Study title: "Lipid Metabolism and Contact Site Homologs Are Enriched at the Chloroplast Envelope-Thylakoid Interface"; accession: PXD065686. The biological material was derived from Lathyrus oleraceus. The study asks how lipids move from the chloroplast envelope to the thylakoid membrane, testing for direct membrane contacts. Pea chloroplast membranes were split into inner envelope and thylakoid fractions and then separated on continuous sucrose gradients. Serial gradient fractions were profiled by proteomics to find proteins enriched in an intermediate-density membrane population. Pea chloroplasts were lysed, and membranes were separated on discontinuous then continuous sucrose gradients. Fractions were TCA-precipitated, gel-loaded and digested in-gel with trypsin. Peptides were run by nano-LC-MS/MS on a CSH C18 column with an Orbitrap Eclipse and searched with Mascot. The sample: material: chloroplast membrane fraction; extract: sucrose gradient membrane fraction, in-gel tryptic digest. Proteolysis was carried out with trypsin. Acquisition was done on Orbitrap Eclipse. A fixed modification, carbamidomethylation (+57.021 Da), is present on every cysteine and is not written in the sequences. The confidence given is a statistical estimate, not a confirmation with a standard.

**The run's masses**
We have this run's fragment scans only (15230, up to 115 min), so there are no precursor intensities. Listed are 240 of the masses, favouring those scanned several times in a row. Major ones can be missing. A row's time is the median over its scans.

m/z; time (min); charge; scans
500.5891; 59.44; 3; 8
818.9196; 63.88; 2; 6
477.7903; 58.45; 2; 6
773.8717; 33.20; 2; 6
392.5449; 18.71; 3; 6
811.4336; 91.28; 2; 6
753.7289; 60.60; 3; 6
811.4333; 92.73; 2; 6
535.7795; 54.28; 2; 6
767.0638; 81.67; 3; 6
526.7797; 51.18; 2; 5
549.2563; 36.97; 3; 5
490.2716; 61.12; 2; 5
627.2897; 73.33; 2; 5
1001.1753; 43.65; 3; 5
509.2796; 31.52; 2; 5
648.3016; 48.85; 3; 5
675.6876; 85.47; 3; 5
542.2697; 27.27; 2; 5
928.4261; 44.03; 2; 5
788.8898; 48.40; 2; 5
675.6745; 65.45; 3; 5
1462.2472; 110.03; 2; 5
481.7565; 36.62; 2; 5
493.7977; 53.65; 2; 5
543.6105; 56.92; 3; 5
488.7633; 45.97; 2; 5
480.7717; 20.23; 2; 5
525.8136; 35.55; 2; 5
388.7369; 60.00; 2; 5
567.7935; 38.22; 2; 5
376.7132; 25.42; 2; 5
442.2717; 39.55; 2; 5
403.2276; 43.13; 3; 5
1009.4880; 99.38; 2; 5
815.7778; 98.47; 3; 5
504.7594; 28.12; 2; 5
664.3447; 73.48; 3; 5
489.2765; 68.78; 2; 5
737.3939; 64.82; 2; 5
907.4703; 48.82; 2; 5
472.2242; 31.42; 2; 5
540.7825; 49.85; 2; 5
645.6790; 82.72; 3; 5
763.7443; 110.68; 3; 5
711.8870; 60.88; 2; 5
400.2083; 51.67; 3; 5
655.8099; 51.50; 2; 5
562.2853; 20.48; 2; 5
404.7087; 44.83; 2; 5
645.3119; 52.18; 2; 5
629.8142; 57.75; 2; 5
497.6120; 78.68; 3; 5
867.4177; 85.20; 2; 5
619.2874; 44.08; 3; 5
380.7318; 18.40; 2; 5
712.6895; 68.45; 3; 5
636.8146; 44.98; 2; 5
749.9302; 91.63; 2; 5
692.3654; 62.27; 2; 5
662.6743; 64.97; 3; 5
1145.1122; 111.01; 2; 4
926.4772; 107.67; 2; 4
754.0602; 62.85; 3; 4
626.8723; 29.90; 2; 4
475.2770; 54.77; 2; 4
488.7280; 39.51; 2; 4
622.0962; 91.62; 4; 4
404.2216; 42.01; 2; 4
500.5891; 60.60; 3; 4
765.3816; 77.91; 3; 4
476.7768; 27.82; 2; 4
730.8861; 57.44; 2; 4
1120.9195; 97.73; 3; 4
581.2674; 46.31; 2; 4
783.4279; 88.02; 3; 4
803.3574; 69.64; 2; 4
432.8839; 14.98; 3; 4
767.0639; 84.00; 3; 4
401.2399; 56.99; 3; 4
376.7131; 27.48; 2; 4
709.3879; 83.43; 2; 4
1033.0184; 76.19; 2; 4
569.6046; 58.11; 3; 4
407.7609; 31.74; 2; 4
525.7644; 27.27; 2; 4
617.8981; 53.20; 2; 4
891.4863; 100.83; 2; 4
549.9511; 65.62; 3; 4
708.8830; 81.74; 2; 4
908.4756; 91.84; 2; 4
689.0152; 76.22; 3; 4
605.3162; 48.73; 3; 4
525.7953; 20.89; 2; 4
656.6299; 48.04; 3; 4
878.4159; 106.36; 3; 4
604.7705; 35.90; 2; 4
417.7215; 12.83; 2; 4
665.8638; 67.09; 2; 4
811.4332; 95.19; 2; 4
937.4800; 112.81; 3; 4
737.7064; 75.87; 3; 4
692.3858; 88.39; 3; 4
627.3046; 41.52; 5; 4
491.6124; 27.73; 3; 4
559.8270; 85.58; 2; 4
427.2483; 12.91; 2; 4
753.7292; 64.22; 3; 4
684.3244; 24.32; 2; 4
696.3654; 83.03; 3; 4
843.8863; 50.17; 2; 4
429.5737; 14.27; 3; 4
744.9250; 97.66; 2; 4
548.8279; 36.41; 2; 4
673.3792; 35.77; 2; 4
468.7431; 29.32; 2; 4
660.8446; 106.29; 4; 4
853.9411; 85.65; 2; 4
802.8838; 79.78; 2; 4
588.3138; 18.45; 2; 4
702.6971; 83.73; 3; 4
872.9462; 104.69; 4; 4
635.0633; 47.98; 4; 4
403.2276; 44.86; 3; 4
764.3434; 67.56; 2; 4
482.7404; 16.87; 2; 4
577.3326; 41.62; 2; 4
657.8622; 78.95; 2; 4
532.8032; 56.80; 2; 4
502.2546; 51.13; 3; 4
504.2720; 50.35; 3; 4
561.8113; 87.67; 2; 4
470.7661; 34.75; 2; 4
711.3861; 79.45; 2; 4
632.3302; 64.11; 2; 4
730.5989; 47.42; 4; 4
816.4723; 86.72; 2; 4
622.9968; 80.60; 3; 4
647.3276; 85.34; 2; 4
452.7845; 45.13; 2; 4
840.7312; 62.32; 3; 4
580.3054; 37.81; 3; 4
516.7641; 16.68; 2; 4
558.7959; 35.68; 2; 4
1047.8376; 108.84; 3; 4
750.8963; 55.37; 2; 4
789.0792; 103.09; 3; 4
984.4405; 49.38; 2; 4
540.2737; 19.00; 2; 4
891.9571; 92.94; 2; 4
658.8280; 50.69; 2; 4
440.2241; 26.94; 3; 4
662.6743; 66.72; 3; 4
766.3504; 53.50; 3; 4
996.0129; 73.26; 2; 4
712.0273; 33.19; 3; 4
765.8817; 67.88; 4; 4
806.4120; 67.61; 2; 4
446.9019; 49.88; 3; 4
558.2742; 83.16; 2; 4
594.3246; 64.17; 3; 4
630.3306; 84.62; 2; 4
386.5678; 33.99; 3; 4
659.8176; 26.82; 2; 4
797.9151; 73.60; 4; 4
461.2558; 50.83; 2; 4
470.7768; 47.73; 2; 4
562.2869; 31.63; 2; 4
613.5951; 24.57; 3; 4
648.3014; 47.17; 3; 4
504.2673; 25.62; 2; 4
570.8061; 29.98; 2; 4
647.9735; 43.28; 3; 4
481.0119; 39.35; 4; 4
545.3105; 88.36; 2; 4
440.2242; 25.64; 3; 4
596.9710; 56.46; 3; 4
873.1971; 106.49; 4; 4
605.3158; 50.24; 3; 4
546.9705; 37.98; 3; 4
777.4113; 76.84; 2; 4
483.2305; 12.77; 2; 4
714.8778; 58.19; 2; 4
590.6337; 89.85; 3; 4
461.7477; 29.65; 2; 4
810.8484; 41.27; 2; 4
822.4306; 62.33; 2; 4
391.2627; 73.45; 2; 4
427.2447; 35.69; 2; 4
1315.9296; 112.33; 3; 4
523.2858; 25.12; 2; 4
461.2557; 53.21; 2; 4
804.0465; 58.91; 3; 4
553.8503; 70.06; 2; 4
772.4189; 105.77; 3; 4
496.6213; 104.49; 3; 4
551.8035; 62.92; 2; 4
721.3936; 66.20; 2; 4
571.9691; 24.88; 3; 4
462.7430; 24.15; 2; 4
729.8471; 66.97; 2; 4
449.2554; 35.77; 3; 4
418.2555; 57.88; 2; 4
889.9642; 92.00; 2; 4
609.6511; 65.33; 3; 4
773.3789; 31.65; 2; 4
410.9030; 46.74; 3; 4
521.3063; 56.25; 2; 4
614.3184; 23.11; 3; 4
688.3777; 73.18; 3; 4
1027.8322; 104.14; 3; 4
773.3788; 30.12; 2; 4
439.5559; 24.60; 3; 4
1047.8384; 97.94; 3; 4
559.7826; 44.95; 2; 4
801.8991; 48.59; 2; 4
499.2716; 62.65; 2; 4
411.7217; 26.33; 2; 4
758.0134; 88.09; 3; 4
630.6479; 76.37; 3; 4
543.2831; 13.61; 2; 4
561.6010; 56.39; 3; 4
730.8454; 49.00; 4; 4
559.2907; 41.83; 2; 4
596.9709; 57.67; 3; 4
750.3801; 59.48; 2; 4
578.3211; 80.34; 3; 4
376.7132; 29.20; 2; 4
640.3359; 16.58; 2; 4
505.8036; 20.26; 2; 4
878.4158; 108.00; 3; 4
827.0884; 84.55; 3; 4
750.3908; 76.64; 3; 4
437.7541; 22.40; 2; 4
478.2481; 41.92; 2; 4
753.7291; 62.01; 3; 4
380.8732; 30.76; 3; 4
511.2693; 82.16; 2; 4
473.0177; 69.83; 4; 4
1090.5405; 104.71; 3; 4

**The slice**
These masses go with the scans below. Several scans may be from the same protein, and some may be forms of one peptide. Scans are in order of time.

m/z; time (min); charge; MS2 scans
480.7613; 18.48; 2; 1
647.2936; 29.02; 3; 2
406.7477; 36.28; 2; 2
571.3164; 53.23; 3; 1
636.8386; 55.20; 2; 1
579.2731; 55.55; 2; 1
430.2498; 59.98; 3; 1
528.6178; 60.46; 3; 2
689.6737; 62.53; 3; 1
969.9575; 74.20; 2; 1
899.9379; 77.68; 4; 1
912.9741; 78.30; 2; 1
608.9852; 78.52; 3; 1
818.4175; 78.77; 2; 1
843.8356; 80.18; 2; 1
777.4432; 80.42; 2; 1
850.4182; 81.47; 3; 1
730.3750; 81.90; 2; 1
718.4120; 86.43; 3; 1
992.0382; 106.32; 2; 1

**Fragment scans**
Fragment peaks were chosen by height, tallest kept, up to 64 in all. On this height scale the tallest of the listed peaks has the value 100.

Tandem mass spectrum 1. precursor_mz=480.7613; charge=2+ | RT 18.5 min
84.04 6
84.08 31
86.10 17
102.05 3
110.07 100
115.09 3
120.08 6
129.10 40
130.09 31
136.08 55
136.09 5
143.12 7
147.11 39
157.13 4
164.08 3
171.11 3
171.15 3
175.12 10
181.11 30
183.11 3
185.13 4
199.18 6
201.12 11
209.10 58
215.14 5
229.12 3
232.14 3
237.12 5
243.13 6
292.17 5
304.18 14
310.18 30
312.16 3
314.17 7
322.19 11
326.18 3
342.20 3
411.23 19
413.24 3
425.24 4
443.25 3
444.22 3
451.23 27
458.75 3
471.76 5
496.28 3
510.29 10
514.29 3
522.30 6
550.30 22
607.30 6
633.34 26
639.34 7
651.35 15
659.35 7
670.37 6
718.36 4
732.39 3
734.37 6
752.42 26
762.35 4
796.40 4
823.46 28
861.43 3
Best candidate: HALEVTYK
Assignment confidence: confident
Peak assignments: 147.11 y1, 310.18 y2, 411.23 y3, 510.29 y4, 639.34 y5, 752.42 y6, 823.46 y7, 209.10 b2, 322.19 b3, 451.23 b4, 550.30 b5, 651.35 b6, 326.18 b6++, 129.10 y1-H2O, 130.09 y1-NH3, 292.17 y2-H2O, 304.18 b3-H2O, 633.34 b6-H2O, 796.40 b7-H2O, 181.11 a2, 522.30 a5, 471.76 parent-H2O++, 157.13 internal-AL-CO, 183.11 internal-VT-H2O, 185.13 internal-AL, 201.12 internal-VT, 215.14 internal-LE-CO, 229.12 internal-EV, 243.13 internal-LE, 314.17 internal-ALE, 342.20 internal-LEV, 413.24 internal-ALEV, 443.25 internal-LEVT, 84.04 immonium E-H2O, 84.08 immonium K-NH3, 86.10 immonium L/I, 102.05 immonium E, 110.07 immonium H, 136.08 immonium Y

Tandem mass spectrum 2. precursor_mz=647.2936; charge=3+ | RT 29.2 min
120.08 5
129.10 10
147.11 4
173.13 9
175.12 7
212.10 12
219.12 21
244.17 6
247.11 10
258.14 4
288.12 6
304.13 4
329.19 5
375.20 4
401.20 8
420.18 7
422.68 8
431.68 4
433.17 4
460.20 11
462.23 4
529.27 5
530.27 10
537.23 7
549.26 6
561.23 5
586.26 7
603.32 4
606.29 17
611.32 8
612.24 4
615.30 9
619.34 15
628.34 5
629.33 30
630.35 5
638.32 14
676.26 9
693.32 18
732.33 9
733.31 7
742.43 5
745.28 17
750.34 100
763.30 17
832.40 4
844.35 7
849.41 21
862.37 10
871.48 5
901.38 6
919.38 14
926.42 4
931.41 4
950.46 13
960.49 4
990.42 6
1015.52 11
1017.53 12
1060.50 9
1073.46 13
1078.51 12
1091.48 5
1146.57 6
Best candidate: M[Oxidation]VGEGADSVGATVGSGSSNNK
Assignment confidence: confident
Peak assignments: 147.11 y1, 375.20 y3, 462.23 y4, 549.26 y5, 606.29 y6, 693.32 y7, 750.34 y8, 849.41 y9, 950.46 y10, 1078.51 y12, 247.11 b2, 304.13 b3, 433.17 b4, 561.23 b6, 676.26 b7, 763.30 b8, 862.37 b9, 919.38 b10, 990.42 b11, 1091.48 b12, 129.10 y1-H2O, 732.33 y8-H2O, 733.31 y8-NH3, 1060.50 y12-H2O, 745.28 b8-H2O, 844.35 b9-H2O, 901.38 b10-H2O, 926.42 b11-CH4SO, 1073.46 b12-H2O, 219.12 a2, 258.14 internal-TVG

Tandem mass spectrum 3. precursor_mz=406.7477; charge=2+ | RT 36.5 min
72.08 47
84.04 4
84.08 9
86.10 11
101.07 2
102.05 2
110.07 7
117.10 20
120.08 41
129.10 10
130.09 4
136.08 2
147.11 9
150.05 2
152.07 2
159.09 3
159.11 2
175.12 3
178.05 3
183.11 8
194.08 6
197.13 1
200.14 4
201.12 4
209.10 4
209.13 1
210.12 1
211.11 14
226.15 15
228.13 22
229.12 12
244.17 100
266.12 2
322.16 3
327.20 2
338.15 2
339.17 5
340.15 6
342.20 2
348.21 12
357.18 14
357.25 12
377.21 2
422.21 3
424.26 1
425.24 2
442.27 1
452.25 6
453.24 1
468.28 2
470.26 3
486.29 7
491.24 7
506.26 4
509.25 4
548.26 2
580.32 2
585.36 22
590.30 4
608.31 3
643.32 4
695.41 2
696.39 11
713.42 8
Best candidate: VQVEIPK
Assignment confidence: confident
Peak assignments: 147.11 y1, 244.17 y2, 357.25 y3, 486.29 y4, 585.36 y5, 713.42 y6, 228.13 b2, 327.20 b3, 129.10 y1-H2O, 130.09 y1-NH3, 226.15 y2-H2O, 468.28 y4-H2O, 695.41 y6-H2O, 696.39 y6-NH3, 348.21 y6-H2O++, 210.12 b2-H2O, 211.11 b2-NH3, 200.14 a2, 201.12 internal-VE-CO, 229.12 internal-VE, 339.17 internal-QVE-H2O, 342.20 internal-VEI, 357.18 internal-QVE, 470.26 internal-QVEI, 72.08 immonium V, 84.04 immonium E-H2O, 84.08 immonium K-NH3, 86.10 immonium L/I, 101.07 immonium Q, 102.05 immonium E

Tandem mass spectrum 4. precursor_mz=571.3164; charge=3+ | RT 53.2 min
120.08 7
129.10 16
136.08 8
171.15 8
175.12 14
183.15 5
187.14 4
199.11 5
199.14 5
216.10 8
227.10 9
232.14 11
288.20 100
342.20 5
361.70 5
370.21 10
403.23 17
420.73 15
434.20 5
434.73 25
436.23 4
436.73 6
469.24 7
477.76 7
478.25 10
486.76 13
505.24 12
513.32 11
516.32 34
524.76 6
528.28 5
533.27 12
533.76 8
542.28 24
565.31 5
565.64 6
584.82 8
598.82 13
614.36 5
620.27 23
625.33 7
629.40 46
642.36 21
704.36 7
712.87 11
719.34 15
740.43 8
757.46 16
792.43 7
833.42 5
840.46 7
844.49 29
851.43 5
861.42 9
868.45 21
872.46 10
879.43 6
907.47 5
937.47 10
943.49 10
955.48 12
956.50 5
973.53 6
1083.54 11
Best candidate: KLRDEPESQLLDIR
Assignment confidence: confident
Peak assignments: 175.12 y1, 288.20 y2, 403.23 y3, 516.32 y4, 629.40 y5, 757.46 y6, 844.49 y7, 973.53 y8, 792.43 y13++, 513.32 b4, 642.36 b5, 370.21 b6++, 868.45 b7, 434.73 b7++, 955.48 b8, 478.25 b8++, 1083.54 b9, 542.28 b9++, 598.82 b10++, 712.87 b12++, 740.43 y6-NH3, 956.50 y8-NH3, 625.33 b5-NH3, 361.70 b6-NH3++, 851.43 b7-NH3, 937.47 b8-H2O, 469.24 b8-H2O++, 533.27 b9-H2O++, 533.76 b9-NH3++, 704.36 b12-NH3++, 614.36 a5, 840.46 a7, 565.31 parent-H2O+++, 565.64 parent-NH3+++, 199.11 internal-EP-CO, 216.10 internal-SQ, 227.10 internal-EP, 342.20 internal-LLD

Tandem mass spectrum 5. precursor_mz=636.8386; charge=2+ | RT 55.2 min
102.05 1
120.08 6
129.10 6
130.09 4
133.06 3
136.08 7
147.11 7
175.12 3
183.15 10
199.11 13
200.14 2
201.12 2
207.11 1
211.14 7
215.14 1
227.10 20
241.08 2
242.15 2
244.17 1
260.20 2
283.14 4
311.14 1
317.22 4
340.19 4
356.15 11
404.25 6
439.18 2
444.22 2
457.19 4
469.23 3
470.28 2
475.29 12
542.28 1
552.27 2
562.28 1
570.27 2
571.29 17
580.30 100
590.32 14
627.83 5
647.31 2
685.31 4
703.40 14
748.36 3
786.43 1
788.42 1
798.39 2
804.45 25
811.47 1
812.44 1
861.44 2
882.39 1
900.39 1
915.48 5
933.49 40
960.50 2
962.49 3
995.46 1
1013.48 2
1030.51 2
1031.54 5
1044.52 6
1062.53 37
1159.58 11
Best candidate: LPEETLDASGLK
Assignment confidence: confident
Peak assignments: 147.11 y1, 260.20 y2, 317.22 y3, 404.25 y4, 475.29 y5, 590.32 y6, 703.40 y7, 804.45 y8, 933.49 y9, 1062.53 y10, 1159.58 y11, 580.30 y11++, 211.14 b2, 340.19 b3, 469.23 b4, 570.27 b5, 798.39 b7, 1013.48 b10, 129.10 y1-H2O, 130.09 y1-NH3, 786.43 y8-H2O, 915.48 y9-H2O, 1044.52 y10-H2O, 571.29 y11-H2O++, 552.27 b5-H2O, 995.46 b10-H2O, 183.15 a2, 542.28 a5, 627.83 parent-H2O++, 199.11 internal-PE-CO, 215.14 internal-TL, 227.10 internal-PE, 356.15 internal-PEE, 457.19 internal-PEET, 685.31 internal-PEETLD, 102.05 immonium E

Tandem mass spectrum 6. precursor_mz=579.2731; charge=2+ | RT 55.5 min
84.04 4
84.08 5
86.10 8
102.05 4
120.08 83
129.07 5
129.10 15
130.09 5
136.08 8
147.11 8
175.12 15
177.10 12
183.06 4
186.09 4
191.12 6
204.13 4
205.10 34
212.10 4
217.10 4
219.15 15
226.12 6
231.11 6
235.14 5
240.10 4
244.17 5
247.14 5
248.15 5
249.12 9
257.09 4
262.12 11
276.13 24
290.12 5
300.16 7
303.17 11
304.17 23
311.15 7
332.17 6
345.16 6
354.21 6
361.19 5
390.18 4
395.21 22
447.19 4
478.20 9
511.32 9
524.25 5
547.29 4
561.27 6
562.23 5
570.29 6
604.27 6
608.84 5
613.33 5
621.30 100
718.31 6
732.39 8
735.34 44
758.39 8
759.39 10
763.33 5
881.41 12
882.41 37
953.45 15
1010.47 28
Best candidate: FGAFNPEGYR
Assignment confidence: confident
Peak assignments: 175.12 y1, 395.21 y3, 524.25 y4, 621.30 y5, 311.15 y5++, 735.34 y6, 882.41 y7, 953.45 y8, 1010.47 y9, 205.10 b2, 276.13 b3, 604.27 y5-NH3, 718.31 y6-NH3, 177.10 a2, 129.07 internal-GA, 212.10 internal-NP, 262.12 internal-FN, 390.18 internal-GAFN, 84.04 immonium E-H2O, 102.05 immonium E, 120.08 immonium F, 136.08 immonium Y

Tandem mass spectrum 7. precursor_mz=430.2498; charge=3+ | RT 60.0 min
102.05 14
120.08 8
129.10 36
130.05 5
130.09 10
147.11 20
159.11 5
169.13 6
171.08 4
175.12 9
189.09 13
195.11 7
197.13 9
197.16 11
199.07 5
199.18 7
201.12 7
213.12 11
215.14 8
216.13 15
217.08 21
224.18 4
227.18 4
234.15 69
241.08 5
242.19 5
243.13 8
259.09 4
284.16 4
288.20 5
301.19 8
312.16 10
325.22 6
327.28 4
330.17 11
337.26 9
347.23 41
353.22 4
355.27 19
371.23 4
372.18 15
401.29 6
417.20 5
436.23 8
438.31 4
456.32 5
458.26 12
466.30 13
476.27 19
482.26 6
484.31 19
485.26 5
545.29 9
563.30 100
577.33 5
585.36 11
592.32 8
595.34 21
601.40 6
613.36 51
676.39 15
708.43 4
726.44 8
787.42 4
Best candidate: KLIEELSELSK
Assignment confidence: confident
Peak assignments: 147.11 y1, 234.15 y2, 347.23 y3, 476.27 y4, 563.30 y5, 676.39 y6, 242.19 b2, 355.27 b3, 484.31 b4, 613.36 b5, 726.44 b6, 129.10 y1-H2O, 130.09 y1-NH3, 216.13 y2-H2O, 458.26 y4-H2O, 545.29 y5-H2O, 787.42 y7-H2O, 224.18 b2-H2O, 337.26 b3-H2O, 169.13 b3-H2O++, 466.30 b4-H2O, 595.34 b5-H2O, 708.43 b6-H2O, 327.28 a3, 456.32 a4, 585.36 a5, 189.09 internal-SE-CO, 199.07 internal-SE-H2O, 199.18 internal-LI-CO, 201.12 internal-LS, 215.14 internal-IE-CO, 217.08 internal-SE, 227.18 internal-LI, 241.08 internal-EE-H2O, 243.13 internal-IE, 259.09 internal-EE, 312.16 internal-ELS-H2O, 330.17 internal-ELS, 372.18 internal-IEE, 417.20 internal-SELS, 485.26 internal-LIEE, 102.05 immonium E

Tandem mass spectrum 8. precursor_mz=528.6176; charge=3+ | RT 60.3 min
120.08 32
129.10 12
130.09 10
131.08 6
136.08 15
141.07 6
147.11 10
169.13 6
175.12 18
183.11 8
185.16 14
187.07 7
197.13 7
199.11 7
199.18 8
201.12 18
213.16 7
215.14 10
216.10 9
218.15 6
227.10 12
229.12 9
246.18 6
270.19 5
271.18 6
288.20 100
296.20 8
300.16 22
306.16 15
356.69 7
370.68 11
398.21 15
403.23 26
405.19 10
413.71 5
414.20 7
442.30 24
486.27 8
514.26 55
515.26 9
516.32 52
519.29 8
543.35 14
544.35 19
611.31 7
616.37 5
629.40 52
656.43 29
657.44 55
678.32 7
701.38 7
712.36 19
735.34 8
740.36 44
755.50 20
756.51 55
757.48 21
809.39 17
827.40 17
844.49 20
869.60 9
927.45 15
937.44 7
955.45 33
Against scan 4, the neutral mass is about 128.10 Da lighter. The peaks in common include scan 4's y1, y2, y3, y4, y5 and y7. Shifted by that mass, divided by the ion's charge: scan 4's b5 to 514.26 (b4 here), b6++ to 306.16 (b5++ here), b7 to 740.36 (b6 here), b7++ to 370.68 (b6++ here), b8 to 827.40 (b7 here).
Best candidate: LRDEPESQLLDIR
Assignment confidence: confident
Peak assignments: 175.12 y1, 288.20 y2, 403.23 y3, 516.32 y4, 629.40 y5, 844.49 y7, 270.19 b2, 514.26 b4, 611.31 b5, 306.16 b5++, 740.36 b6, 370.68 b6++, 827.40 b7, 414.20 b7++, 955.45 b8, 271.18 y2-NH3, 809.39 b7-H2O, 405.19 b7-H2O++, 937.44 b8-H2O, 486.27 a4, 712.36 a6, 927.45 a8, 199.11 internal-EP-CO, 201.12 internal-LD-CO, 216.10 internal-SQ, 227.10 internal-EP, 229.12 internal-LD
Likely interfering peptide: ADIVITPVVK/2 at m/z 527.83, with 147.11 y1, 187.07 b2, 246.18 y2, 300.16 b3, 442.30 y4, 543.35 y5, 656.43 y6, 755.50 y7

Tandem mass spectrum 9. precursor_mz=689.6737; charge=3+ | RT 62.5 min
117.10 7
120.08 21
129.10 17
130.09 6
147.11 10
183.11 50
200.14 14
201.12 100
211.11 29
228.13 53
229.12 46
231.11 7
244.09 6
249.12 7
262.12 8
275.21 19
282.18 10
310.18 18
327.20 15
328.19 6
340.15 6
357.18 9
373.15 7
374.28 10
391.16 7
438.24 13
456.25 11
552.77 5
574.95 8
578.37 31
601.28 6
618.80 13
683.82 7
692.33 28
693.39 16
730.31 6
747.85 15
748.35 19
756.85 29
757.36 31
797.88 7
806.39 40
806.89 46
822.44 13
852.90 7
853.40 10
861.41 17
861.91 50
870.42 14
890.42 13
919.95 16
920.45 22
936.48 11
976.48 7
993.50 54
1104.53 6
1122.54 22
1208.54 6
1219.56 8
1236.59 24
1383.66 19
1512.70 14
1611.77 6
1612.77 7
Best candidate: EVVQVEFNEGNEDGFVKK
Assignment confidence: confident
Peak assignments: 147.11 y1, 275.21 y2, 374.28 y3, 578.37 y5, 693.39 y6, 822.44 y7, 936.48 y8, 993.50 y9, 1122.54 y10, 1236.59 y11, 618.80 y11++, 1383.66 y12, 692.33 y12++, 1512.70 y13, 756.85 y13++, 1611.77 y14, 806.39 y14++, 870.42 y15++, 919.95 y16++, 229.12 b2, 328.19 b3, 456.25 b4, 129.10 y1-H2O, 130.09 y1-NH3, 976.48 y9-NH3, 1104.53 y10-H2O, 552.77 y10-H2O++, 1219.56 y11-NH3, 683.82 y12-NH3++, 747.85 y13-H2O++, 797.88 y14-NH3++, 861.41 y15-H2O++, 861.91 y15-NH3++, 211.11 b2-H2O, 310.18 b3-H2O, 438.24 b4-H2O, 201.12 a2, 200.14 internal-VQ-CO, 228.13 internal-VQ, 244.09 internal-NE, 262.12 internal-FN, 327.20 internal-VVQ, 357.18 internal-QVE, 373.15 internal-EFN-H2O, 391.16 internal-EFN, 120.08 immonium F, 748.35 y13-H2O++ 13C, 757.36 y13++ 13C, 806.89 y14++ 13C, 920.45 y16++ 13C, 1612.77 y14 13C

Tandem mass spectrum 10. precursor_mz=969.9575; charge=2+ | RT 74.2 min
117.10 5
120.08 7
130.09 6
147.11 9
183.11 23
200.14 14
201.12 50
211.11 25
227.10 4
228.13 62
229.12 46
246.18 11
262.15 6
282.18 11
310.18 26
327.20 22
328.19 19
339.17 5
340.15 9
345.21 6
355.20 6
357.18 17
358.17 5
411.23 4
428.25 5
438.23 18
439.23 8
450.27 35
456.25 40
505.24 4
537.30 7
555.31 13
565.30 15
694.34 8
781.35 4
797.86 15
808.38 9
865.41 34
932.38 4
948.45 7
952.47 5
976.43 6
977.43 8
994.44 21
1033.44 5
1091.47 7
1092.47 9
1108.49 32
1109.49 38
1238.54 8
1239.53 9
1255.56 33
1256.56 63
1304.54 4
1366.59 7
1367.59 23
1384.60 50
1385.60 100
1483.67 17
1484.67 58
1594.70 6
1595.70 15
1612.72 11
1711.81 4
Relative to scan 9, the neutral mass is about 128.10 Da lighter. Shared peaks include that scan's b2, b3, b4 and y1. Moved by the same mass: that scan's y3 to 246.18 (y2 here), y5 to 450.27 (y4 here), y6 to 565.30 (y5 here), y7 to 694.34 (y6 here), y8 to 808.38 (y7 here).
Best candidate: EVVQVEFNEGNEDGFVK
Assignment confidence: confident
Peak assignments: 147.11 y1, 246.18 y2, 450.27 y4, 565.30 y5, 694.34 y6, 808.38 y7, 865.41 y8, 994.44 y9, 1108.49 y10, 1255.56 y11, 1384.60 y12, 1483.67 y13, 229.12 b2, 328.19 b3, 456.25 b4, 555.31 b5, 130.09 y1-NH3, 976.43 y9-H2O, 1091.47 y10-NH3, 1238.54 y11-NH3, 1366.59 y12-H2O, 1594.70 y14-NH3, 211.11 b2-H2O, 310.18 b3-H2O, 438.23 b4-H2O, 537.30 b5-H2O, 201.12 a2, 428.25 a4, 200.14 internal-VQ-CO, 228.13 internal-VQ, 327.20 internal-VVQ, 339.17 internal-QVE-H2O, 357.18 internal-QVE, 120.08 immonium F, 977.43 y9-H2O 13C, 1092.47 y10-NH3 13C, 1109.49 y10 13C

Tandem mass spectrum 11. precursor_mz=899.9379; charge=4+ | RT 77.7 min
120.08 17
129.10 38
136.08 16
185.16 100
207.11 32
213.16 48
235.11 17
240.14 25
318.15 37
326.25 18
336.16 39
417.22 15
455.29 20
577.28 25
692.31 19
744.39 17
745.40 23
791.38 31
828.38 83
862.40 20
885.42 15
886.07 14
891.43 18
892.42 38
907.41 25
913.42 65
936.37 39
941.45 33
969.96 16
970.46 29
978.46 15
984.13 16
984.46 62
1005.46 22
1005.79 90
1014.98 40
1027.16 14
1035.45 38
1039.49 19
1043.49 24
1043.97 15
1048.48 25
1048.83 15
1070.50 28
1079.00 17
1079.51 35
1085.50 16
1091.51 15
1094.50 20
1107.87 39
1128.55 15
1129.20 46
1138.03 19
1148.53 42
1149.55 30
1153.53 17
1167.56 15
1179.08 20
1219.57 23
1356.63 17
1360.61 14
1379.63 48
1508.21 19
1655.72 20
Best candidate: VLLEKPPTPSGGM[Oxidation]STM[Oxidation]IGLPSDHALVEDDECLR
Assignment confidence: fairly confident
Peak assignments: 577.28 y4, 692.31 y5, 936.37 y7, 1035.45 y8, 1148.53 y9, 1219.57 y10, 1356.63 y11, 1655.72 y14, 828.38 y14++, 913.42 y16++, 969.96 y17++, 1043.49 y18++, 1005.46 y28+++, 213.16 b2, 326.25 b3, 455.29 b4, 1085.50 y19-NH3++, 185.16 a2, 970.46 y17++ 13C

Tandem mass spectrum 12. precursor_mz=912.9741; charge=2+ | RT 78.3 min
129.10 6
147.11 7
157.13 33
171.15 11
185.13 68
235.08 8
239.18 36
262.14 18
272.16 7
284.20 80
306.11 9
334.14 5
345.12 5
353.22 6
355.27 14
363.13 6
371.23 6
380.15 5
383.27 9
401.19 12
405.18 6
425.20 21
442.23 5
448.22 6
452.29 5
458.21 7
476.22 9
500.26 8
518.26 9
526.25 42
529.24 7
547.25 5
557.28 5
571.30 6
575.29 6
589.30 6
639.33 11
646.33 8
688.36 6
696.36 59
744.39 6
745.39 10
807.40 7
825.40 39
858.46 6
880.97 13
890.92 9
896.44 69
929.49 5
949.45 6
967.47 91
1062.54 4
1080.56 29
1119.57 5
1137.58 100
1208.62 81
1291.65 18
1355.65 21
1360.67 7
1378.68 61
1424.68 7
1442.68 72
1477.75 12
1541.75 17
Best candidate: LAVVSM[Oxidation]AGLAAEGLTYDK
Assignment confidence: confident
Peak assignments: 147.11 y1, 262.14 y2, 425.20 y3, 526.25 y4, 639.33 y5, 696.36 y6, 825.40 y7, 896.44 y8, 967.47 y9, 1080.56 y10, 1137.58 y11, 1208.62 y12, 1355.65 y13, 1442.68 y14, 1541.75 y15, 185.13 b2, 284.20 b3, 383.27 b4, 745.39 b8, 129.10 y1-H2O, 1119.57 y11-H2O, 1291.65 y13-CH4SO, 1378.68 y14-CH4SO, 1424.68 y14-H2O, 1477.75 y15-CH4SO, 452.29 b5-H2O, 157.13 a2, 355.27 a4, 880.97 parent-CH4SO++, 235.08 internal-SM[Oxidation], 272.16 internal-GLT, 306.11 internal-SM[Oxidation]A, 334.14 internal-VSM[Oxidation], 363.13 internal-SM[Oxidation]AG, 380.15 internal-TYD, 405.18 internal-VSM[Oxidation]A

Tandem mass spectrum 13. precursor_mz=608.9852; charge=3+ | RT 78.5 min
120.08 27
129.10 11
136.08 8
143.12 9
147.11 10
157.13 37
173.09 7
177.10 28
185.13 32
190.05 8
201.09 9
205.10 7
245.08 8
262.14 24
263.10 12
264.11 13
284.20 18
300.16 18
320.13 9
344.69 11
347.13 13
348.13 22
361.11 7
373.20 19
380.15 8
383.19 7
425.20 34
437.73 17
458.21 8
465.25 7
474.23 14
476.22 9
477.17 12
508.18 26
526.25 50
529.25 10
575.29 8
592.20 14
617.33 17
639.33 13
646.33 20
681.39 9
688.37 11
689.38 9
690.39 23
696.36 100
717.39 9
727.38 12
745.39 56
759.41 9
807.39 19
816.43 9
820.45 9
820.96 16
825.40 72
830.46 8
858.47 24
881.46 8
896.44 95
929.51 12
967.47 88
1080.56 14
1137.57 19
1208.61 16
The same neutral mass as scan 12, at another charge and at about the same time. Recurring here: that scan's y5, y6, y7, y8, y9, y10, y11 and y12.
Best candidate: LAVVSM[Oxidation]AGLAAEGLTYDK
Assignment confidence: confident
Peak assignments: 147.11 y1, 262.14 y2, 425.20 y3, 526.25 y4, 639.33 y5, 696.36 y6, 825.40 y7, 896.44 y8, 967.47 y9, 1080.56 y10, 1137.57 y11, 1208.61 y12, 185.13 b2, 284.20 b3, 617.33 b6, 688.37 b7, 745.39 b8, 858.47 b9, 929.51 b10, 129.10 y1-H2O, 807.39 y7-H2O, 681.39 b8-CH4SO, 727.38 b8-H2O, 157.13 a2, 173.09 internal-AE-CO, 201.09 internal-AE, 380.15 internal-TYD, 136.08 immonium Y

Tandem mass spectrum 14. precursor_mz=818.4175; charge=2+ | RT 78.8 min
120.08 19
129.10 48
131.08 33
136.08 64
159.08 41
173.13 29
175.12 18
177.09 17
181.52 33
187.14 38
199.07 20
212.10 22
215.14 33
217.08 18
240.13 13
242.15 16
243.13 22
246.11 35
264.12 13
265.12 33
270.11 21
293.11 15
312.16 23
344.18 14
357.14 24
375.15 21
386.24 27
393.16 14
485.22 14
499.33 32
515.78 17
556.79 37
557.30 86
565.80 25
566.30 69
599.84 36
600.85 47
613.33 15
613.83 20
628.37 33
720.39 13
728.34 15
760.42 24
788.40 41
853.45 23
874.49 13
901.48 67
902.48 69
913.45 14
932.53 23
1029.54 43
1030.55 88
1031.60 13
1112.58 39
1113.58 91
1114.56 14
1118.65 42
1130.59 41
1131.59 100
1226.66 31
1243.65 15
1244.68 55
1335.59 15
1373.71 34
Best candidate: KASVLECIQTIESAS
Assignment confidence: confident
Peak assignments: 177.09 y2, 264.12 y3, 393.16 y4, 386.24 b4, 499.33 b5, 628.37 b6, 788.40 b7, 901.48 b8, 1029.54 b9, 1130.59 b10, 565.80 b10++, 159.08 y2-H2O, 246.11 y3-H2O, 375.15 y4-H2O, 1112.58 b10-H2O, 556.79 b10-H2O++, 613.33 b11-H2O++, 613.83 b11-NH3++, 344.18 internal-TIE, 902.48 b8 13C

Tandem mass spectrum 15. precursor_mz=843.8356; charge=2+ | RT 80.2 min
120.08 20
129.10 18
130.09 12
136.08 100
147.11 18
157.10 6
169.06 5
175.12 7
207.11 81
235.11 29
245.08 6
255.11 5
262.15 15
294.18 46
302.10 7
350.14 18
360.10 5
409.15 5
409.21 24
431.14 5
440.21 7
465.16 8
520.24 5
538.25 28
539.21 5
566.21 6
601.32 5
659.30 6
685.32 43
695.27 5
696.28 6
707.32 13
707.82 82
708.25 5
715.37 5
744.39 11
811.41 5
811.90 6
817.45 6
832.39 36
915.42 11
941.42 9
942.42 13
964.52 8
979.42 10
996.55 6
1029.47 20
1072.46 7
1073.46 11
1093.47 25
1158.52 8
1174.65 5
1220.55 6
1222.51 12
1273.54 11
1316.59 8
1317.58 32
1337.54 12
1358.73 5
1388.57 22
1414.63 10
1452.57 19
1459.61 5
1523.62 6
Best candidate: YADDENM[Oxidation]FFEDFK
Assignment confidence: confident
Peak assignments: 147.11 y1, 294.18 y2, 409.21 y3, 538.25 y4, 685.32 y5, 832.39 y6, 979.42 y7, 1093.47 y8, 1222.51 y9, 1337.54 y10, 1452.57 y11, 235.11 b2, 350.14 b3, 465.16 b4, 708.25 b6, 129.10 y1-H2O, 130.09 y1-NH3, 520.24 y4-H2O, 915.42 y7-CH4SO, 1029.47 y8-CH4SO, 1273.54 y10-CH4SO, 1388.57 y11-CH4SO, 1459.61 y12-CH4SO, 207.11 a2, 245.08 internal-DE, 302.10 internal-ADD, 360.10 internal-DDE, 409.15 internal-NM[Oxidation]F, 431.14 internal-ADDE, 120.08 immonium F, 136.08 immonium Y

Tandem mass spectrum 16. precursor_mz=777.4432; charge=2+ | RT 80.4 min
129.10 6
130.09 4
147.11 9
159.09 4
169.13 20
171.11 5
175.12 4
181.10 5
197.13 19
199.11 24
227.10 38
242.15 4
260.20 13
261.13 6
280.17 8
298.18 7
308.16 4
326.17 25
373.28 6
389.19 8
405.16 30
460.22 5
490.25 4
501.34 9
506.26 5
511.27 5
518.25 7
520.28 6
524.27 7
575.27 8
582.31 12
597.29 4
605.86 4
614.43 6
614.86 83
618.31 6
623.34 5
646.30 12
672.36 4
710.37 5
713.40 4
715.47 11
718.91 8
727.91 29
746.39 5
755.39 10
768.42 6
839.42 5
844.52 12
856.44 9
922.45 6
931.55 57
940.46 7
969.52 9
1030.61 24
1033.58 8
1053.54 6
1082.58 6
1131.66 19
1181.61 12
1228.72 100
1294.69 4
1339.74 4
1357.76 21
Best candidate: VPEPTVSETIQILK
Assignment confidence: confident
Peak assignments: 147.11 y1, 260.20 y2, 373.28 y3, 501.34 y4, 614.43 y5, 715.47 y6, 844.52 y7, 931.55 y8, 1030.61 y9, 1131.66 y10, 1228.72 y11, 614.86 y11++, 1357.76 y12, 727.91 y13++, 197.13 b2, 326.17 b3, 524.27 b5, 623.34 b6, 710.37 b7, 839.42 b8, 940.46 b9, 1053.54 b10, 1181.61 b11, 1294.69 b12, 129.10 y1-H2O, 130.09 y1-NH3, 605.86 y11-H2O++, 1339.74 y12-H2O, 718.91 y13-H2O++, 308.16 b3-H2O, 506.26 b5-H2O, 922.45 b9-H2O, 169.13 a2, 298.18 a3, 171.11 internal-PT-CO, 181.10 internal-PT-H2O, 199.11 internal-PT, 227.10 internal-PE, 242.15 internal-IQ

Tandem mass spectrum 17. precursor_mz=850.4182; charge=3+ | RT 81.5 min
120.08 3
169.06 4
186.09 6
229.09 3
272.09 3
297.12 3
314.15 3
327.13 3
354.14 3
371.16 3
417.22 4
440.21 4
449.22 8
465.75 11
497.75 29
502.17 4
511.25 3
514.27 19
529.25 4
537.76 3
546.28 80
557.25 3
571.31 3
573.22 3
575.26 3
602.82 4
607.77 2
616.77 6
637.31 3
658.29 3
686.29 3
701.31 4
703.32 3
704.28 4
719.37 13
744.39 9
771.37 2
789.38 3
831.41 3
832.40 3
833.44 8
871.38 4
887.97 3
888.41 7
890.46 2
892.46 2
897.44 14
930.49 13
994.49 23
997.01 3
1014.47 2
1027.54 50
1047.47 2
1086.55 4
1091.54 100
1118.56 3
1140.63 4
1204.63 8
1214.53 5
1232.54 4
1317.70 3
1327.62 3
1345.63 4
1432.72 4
Best candidate: GQQGWM[Oxidation]AIQDTLLPPPVHM[Oxidation]NQR
Assignment confidence: confident
Peak assignments: 417.22 y3, 701.31 y5, 897.44 y7, 449.22 y7++, 994.49 y8, 497.75 y8++, 1091.54 y9, 546.28 y9++, 1204.63 y10, 602.82 y10++, 1317.70 y11, 887.97 y15++, 997.01 y17++, 1118.56 y19++, 831.41 y21+++, 186.09 b2, 314.15 b3, 557.25 b5, 704.28 b6, 888.41 b8, 1232.54 b11, 1345.63 b12, 637.31 y5-CH4SO, 833.44 y7-CH4SO, 930.49 y8-CH4SO, 465.75 y8-CH4SO++, 1027.54 y9-CH4SO, 514.27 y9-CH4SO++, 537.76 y9-NH3++, 1140.63 y10-CH4SO, 1086.55 y19-CH4SO++, 169.06 b2-NH3, 297.12 b3-NH3, 354.14 b4-NH3, 871.38 b8-NH3, 1214.53 b11-H2O, 1327.62 b12-H2O, 529.25 a5

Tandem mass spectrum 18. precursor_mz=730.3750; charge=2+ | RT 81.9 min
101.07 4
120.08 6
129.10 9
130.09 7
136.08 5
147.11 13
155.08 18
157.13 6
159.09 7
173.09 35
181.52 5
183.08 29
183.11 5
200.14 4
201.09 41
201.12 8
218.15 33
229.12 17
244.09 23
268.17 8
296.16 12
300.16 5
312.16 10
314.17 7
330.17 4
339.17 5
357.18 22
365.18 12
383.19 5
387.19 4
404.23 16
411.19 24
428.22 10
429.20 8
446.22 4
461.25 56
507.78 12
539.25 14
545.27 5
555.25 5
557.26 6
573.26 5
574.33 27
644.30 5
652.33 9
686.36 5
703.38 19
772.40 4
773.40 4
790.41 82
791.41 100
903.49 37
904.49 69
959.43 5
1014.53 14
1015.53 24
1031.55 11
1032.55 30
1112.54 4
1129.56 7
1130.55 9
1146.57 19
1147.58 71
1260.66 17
Best candidate: EALDQLSQ[Deamidated]IGWAK
Assignment confidence: confident
Peak assignments: 147.11 y1, 218.15 y2, 404.23 y3, 461.25 y4, 574.33 y5, 703.38 y6, 790.41 y7, 903.49 y8, 1031.55 y9, 1146.57 y10, 201.09 b2, 314.17 b3, 557.26 b5, 129.10 y1-H2O, 130.09 y1-NH3, 200.14 y2-H2O, 201.12 y2-NH3, 686.36 y6-NH3, 772.40 y7-H2O, 1014.53 y9-NH3, 1129.56 y10-NH3, 183.08 b2-H2O, 296.16 b3-H2O, 411.19 b4-H2O, 539.25 b5-H2O, 652.33 b6-H2O, 173.09 a2, 229.12 internal-LD, 244.09 internal-DQ, 300.16 internal-ALD, 312.16 internal-LSQ[Deamidated]-H2O, 330.17 internal-LSQ[Deamidated], 357.18 internal-LDQ, 387.19 internal-SQ[Deamidated]IG, 428.22 internal-ALDQ, 101.07 immonium Q, 159.09 immonium W, 1130.55 y10-NH3 13C

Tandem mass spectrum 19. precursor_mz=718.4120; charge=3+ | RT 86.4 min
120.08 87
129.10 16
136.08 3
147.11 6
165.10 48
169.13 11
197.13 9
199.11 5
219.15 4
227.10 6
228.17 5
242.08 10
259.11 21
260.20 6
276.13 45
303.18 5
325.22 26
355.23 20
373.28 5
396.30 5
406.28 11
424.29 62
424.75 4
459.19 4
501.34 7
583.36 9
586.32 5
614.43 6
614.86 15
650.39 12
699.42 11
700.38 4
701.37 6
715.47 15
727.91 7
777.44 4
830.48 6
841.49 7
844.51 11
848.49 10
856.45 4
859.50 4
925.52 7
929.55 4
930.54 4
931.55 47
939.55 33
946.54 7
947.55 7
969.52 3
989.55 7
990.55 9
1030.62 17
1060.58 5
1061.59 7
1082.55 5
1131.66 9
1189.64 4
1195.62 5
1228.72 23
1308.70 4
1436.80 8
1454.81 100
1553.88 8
Against scan 16, the neutral mass is about 599.34 Da heavier. The peaks in common include that scan's y6, y7, y8, y9, y10, y11, y11++ and y13++. Shifted by that mass: scan 16's b3 to 925.52 (b8 here).
Best candidate: FQPVKVPEPTVSETIQILK
Assignment confidence: confident
Peak assignments: 147.11 y1, 260.20 y2, 373.28 y3, 501.34 y4, 614.43 y5, 715.47 y6, 844.51 y7, 931.55 y8, 1030.62 y9, 1131.66 y10, 1228.72 y11, 614.86 y11++, 1454.81 y13, 727.91 y13++, 1553.88 y14, 777.44 y14++, 841.49 y15++, 939.55 y17++, 276.13 b2, 699.42 b6, 925.52 b8, 129.10 y1-H2O, 1436.80 y13-H2O, 930.54 y17-H2O++, 259.11 b2-NH3, 169.13 internal-PV-CO, 197.13 internal-PV, 199.11 internal-PT, 227.10 internal-PE, 228.17 internal-VK, 325.22 internal-PVK, 355.23 internal-IQI, 424.29 internal-PVKV, 650.39 internal-PVKVPE, 120.08 immonium F

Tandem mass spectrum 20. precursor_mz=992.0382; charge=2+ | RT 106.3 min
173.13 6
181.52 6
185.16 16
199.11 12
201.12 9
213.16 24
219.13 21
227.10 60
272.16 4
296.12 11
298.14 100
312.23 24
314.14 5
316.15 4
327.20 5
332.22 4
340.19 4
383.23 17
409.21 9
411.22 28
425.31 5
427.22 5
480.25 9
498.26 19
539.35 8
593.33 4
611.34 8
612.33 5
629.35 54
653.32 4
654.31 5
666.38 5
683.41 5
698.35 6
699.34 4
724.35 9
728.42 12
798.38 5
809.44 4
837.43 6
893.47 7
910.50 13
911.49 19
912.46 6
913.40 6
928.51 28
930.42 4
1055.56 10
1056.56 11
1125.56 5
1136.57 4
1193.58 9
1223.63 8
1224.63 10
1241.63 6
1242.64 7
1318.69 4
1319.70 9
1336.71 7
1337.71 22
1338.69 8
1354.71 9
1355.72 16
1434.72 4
Best candidate: VIVLNGSSGTPESLPEALSI
Assignment confidence: confident
Peak assignments: 219.13 y2, 332.22 y3, 629.35 y6, 1055.56 y10, 213.16 b2, 312.23 b3, 425.31 b4, 539.35 b5, 683.41 b7, 928.51 b10, 1241.63 b13, 1354.71 b14, 201.12 y2-H2O, 611.34 y6-H2O, 666.38 b7-NH3, 809.44 b9-H2O, 910.50 b10-H2O, 911.49 b10-NH3, 1223.63 b13-H2O, 1336.71 b14-H2O, 1337.71 b14-NH3, 185.16 a2, 199.11 internal-TP, 227.10 internal-PE, 272.16 internal-ALS, 296.12 internal-PES-H2O, 298.14 internal-PEA, 314.14 internal-PES, 327.20 internal-VLN, 340.19 internal-LPE, 411.22 internal-LPEA, 427.22 internal-PESL, 498.26 internal-PEALS, 1056.56 y10 13C, 1224.63 b13-H2O 13C, 1242.64 b13 13C

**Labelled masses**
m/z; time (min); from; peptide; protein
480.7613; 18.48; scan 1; HALEVTYK; Nuclease associated modular domain-containing protein (A0A9D4ZV72)
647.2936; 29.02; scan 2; M[Oxidation]VGEGADSVGATVGSGSSNNK; a variant or close relative of Chaperone protein ClpC, chloroplastic (P35100)
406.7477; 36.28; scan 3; VQVEIPK; Chaperone protein dnaJ A6 (A0A9D4WQT0)
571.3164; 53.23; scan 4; KLRDEPESQLLDIR; Rhodanese-like domain-containing protein 4A, chloroplastic (A0A9D4Y122)
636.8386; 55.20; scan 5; LPEETLDASGLK; L-ascorbate peroxidase (A0A9D4WNG5)
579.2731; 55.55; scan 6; FGAFNPEGYR; TLDc domain-containing protein (A0A9D4XAV8)
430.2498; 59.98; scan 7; KLIEELSELSK; Chaperone protein dnaJ A6 (A0A9D4WQT0)
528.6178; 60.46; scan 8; LRDEPESQLLDIR; Rhodanese-like domain-containing protein 4A, chloroplastic (A0A9D4Y122)
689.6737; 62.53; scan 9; EVVQVEFNEGNEDGFVKK; Rhodanese-like domain-containing protein 4A, chloroplastic (A0A9D4Y122)
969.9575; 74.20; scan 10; EVVQVEFNEGNEDGFVK; Rhodanese-like domain-containing protein 4A, chloroplastic (A0A9D4Y122)
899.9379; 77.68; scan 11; VLLEKPPTPSGGM[Oxidation]STM[Oxidation]IGLPSDHALVEDDECLR; L-ascorbate peroxidase (A0A9D4WNG5)
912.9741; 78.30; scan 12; LAVVSM[Oxidation]AGLAAEGLTYDK; Uncharacterized protein (A0A9D4VKF0)
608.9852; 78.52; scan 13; LAVVSM[Oxidation]AGLAAEGLTYDK; Uncharacterized protein (A0A9D4VKF0)
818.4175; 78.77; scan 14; KASVLECIQTIESAS; Uncharacterized protein (A0A9D4VKF0)
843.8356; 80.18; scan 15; YADDENM[Oxidation]FFEDFK; L-ascorbate peroxidase (A0A9D4WNG5)
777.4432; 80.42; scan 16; VPEPTVSETIQILK; a variant or close relative of Chaperone protein ClpC, chloroplastic (P35100)
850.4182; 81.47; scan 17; GQQGWM[Oxidation]AIQDTLLPPPVHM[Oxidation]NQR; Rhodanese-like domain-containing protein 4A, chloroplastic (A0A9D4Y122)
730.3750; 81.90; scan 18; EALDQLSQ[Deamidated]IGWAK; Uncharacterized protein (A0A9D4VKF0)
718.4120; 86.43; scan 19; FQPVKVPEPTVSETIQILK; a variant or close relative of Chaperone protein ClpC, chloroplastic (P35100)
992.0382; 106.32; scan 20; VIVLNGSSGTPESLPEALSI; Chaperone protein ClpC, chloroplastic (P35100)

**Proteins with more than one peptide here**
- Scans 2, 16, 19 and 20: 4 peptides of Chaperone protein ClpC, chloroplastic (P35100) or of its close relatives.
- Scans 3 and 7: 2 peptides of Chaperone protein dnaJ A6 (KIW84_052724, A0A9D4WQT0). These scans cover residues 496-502 and 510-520 of its 528 residues.
- Scans 4, 8, 9, 10 and 17: 5 peptides of Rhodanese-like domain-containing protein 4A, chloroplastic (KIW84_033341, A0A9D4Y122). These scans cover residues 141-154, 173-190 and 237-258 of its 342 residues.
- Scans 5, 11 and 15: 3 peptides of L-ascorbate peroxidase (KIW84_051045, A0A9D4WNG5). These scans cover residues 209-220, 260-292 and 297-309 of its 325 residues.
- Scans 12, 13, 14 and 18: 3 peptides of Uncharacterized protein (KIW84_071393, A0A9D4VKF0). These scans cover residues 71-83, 243-260 and 319-333 of its 333 residues.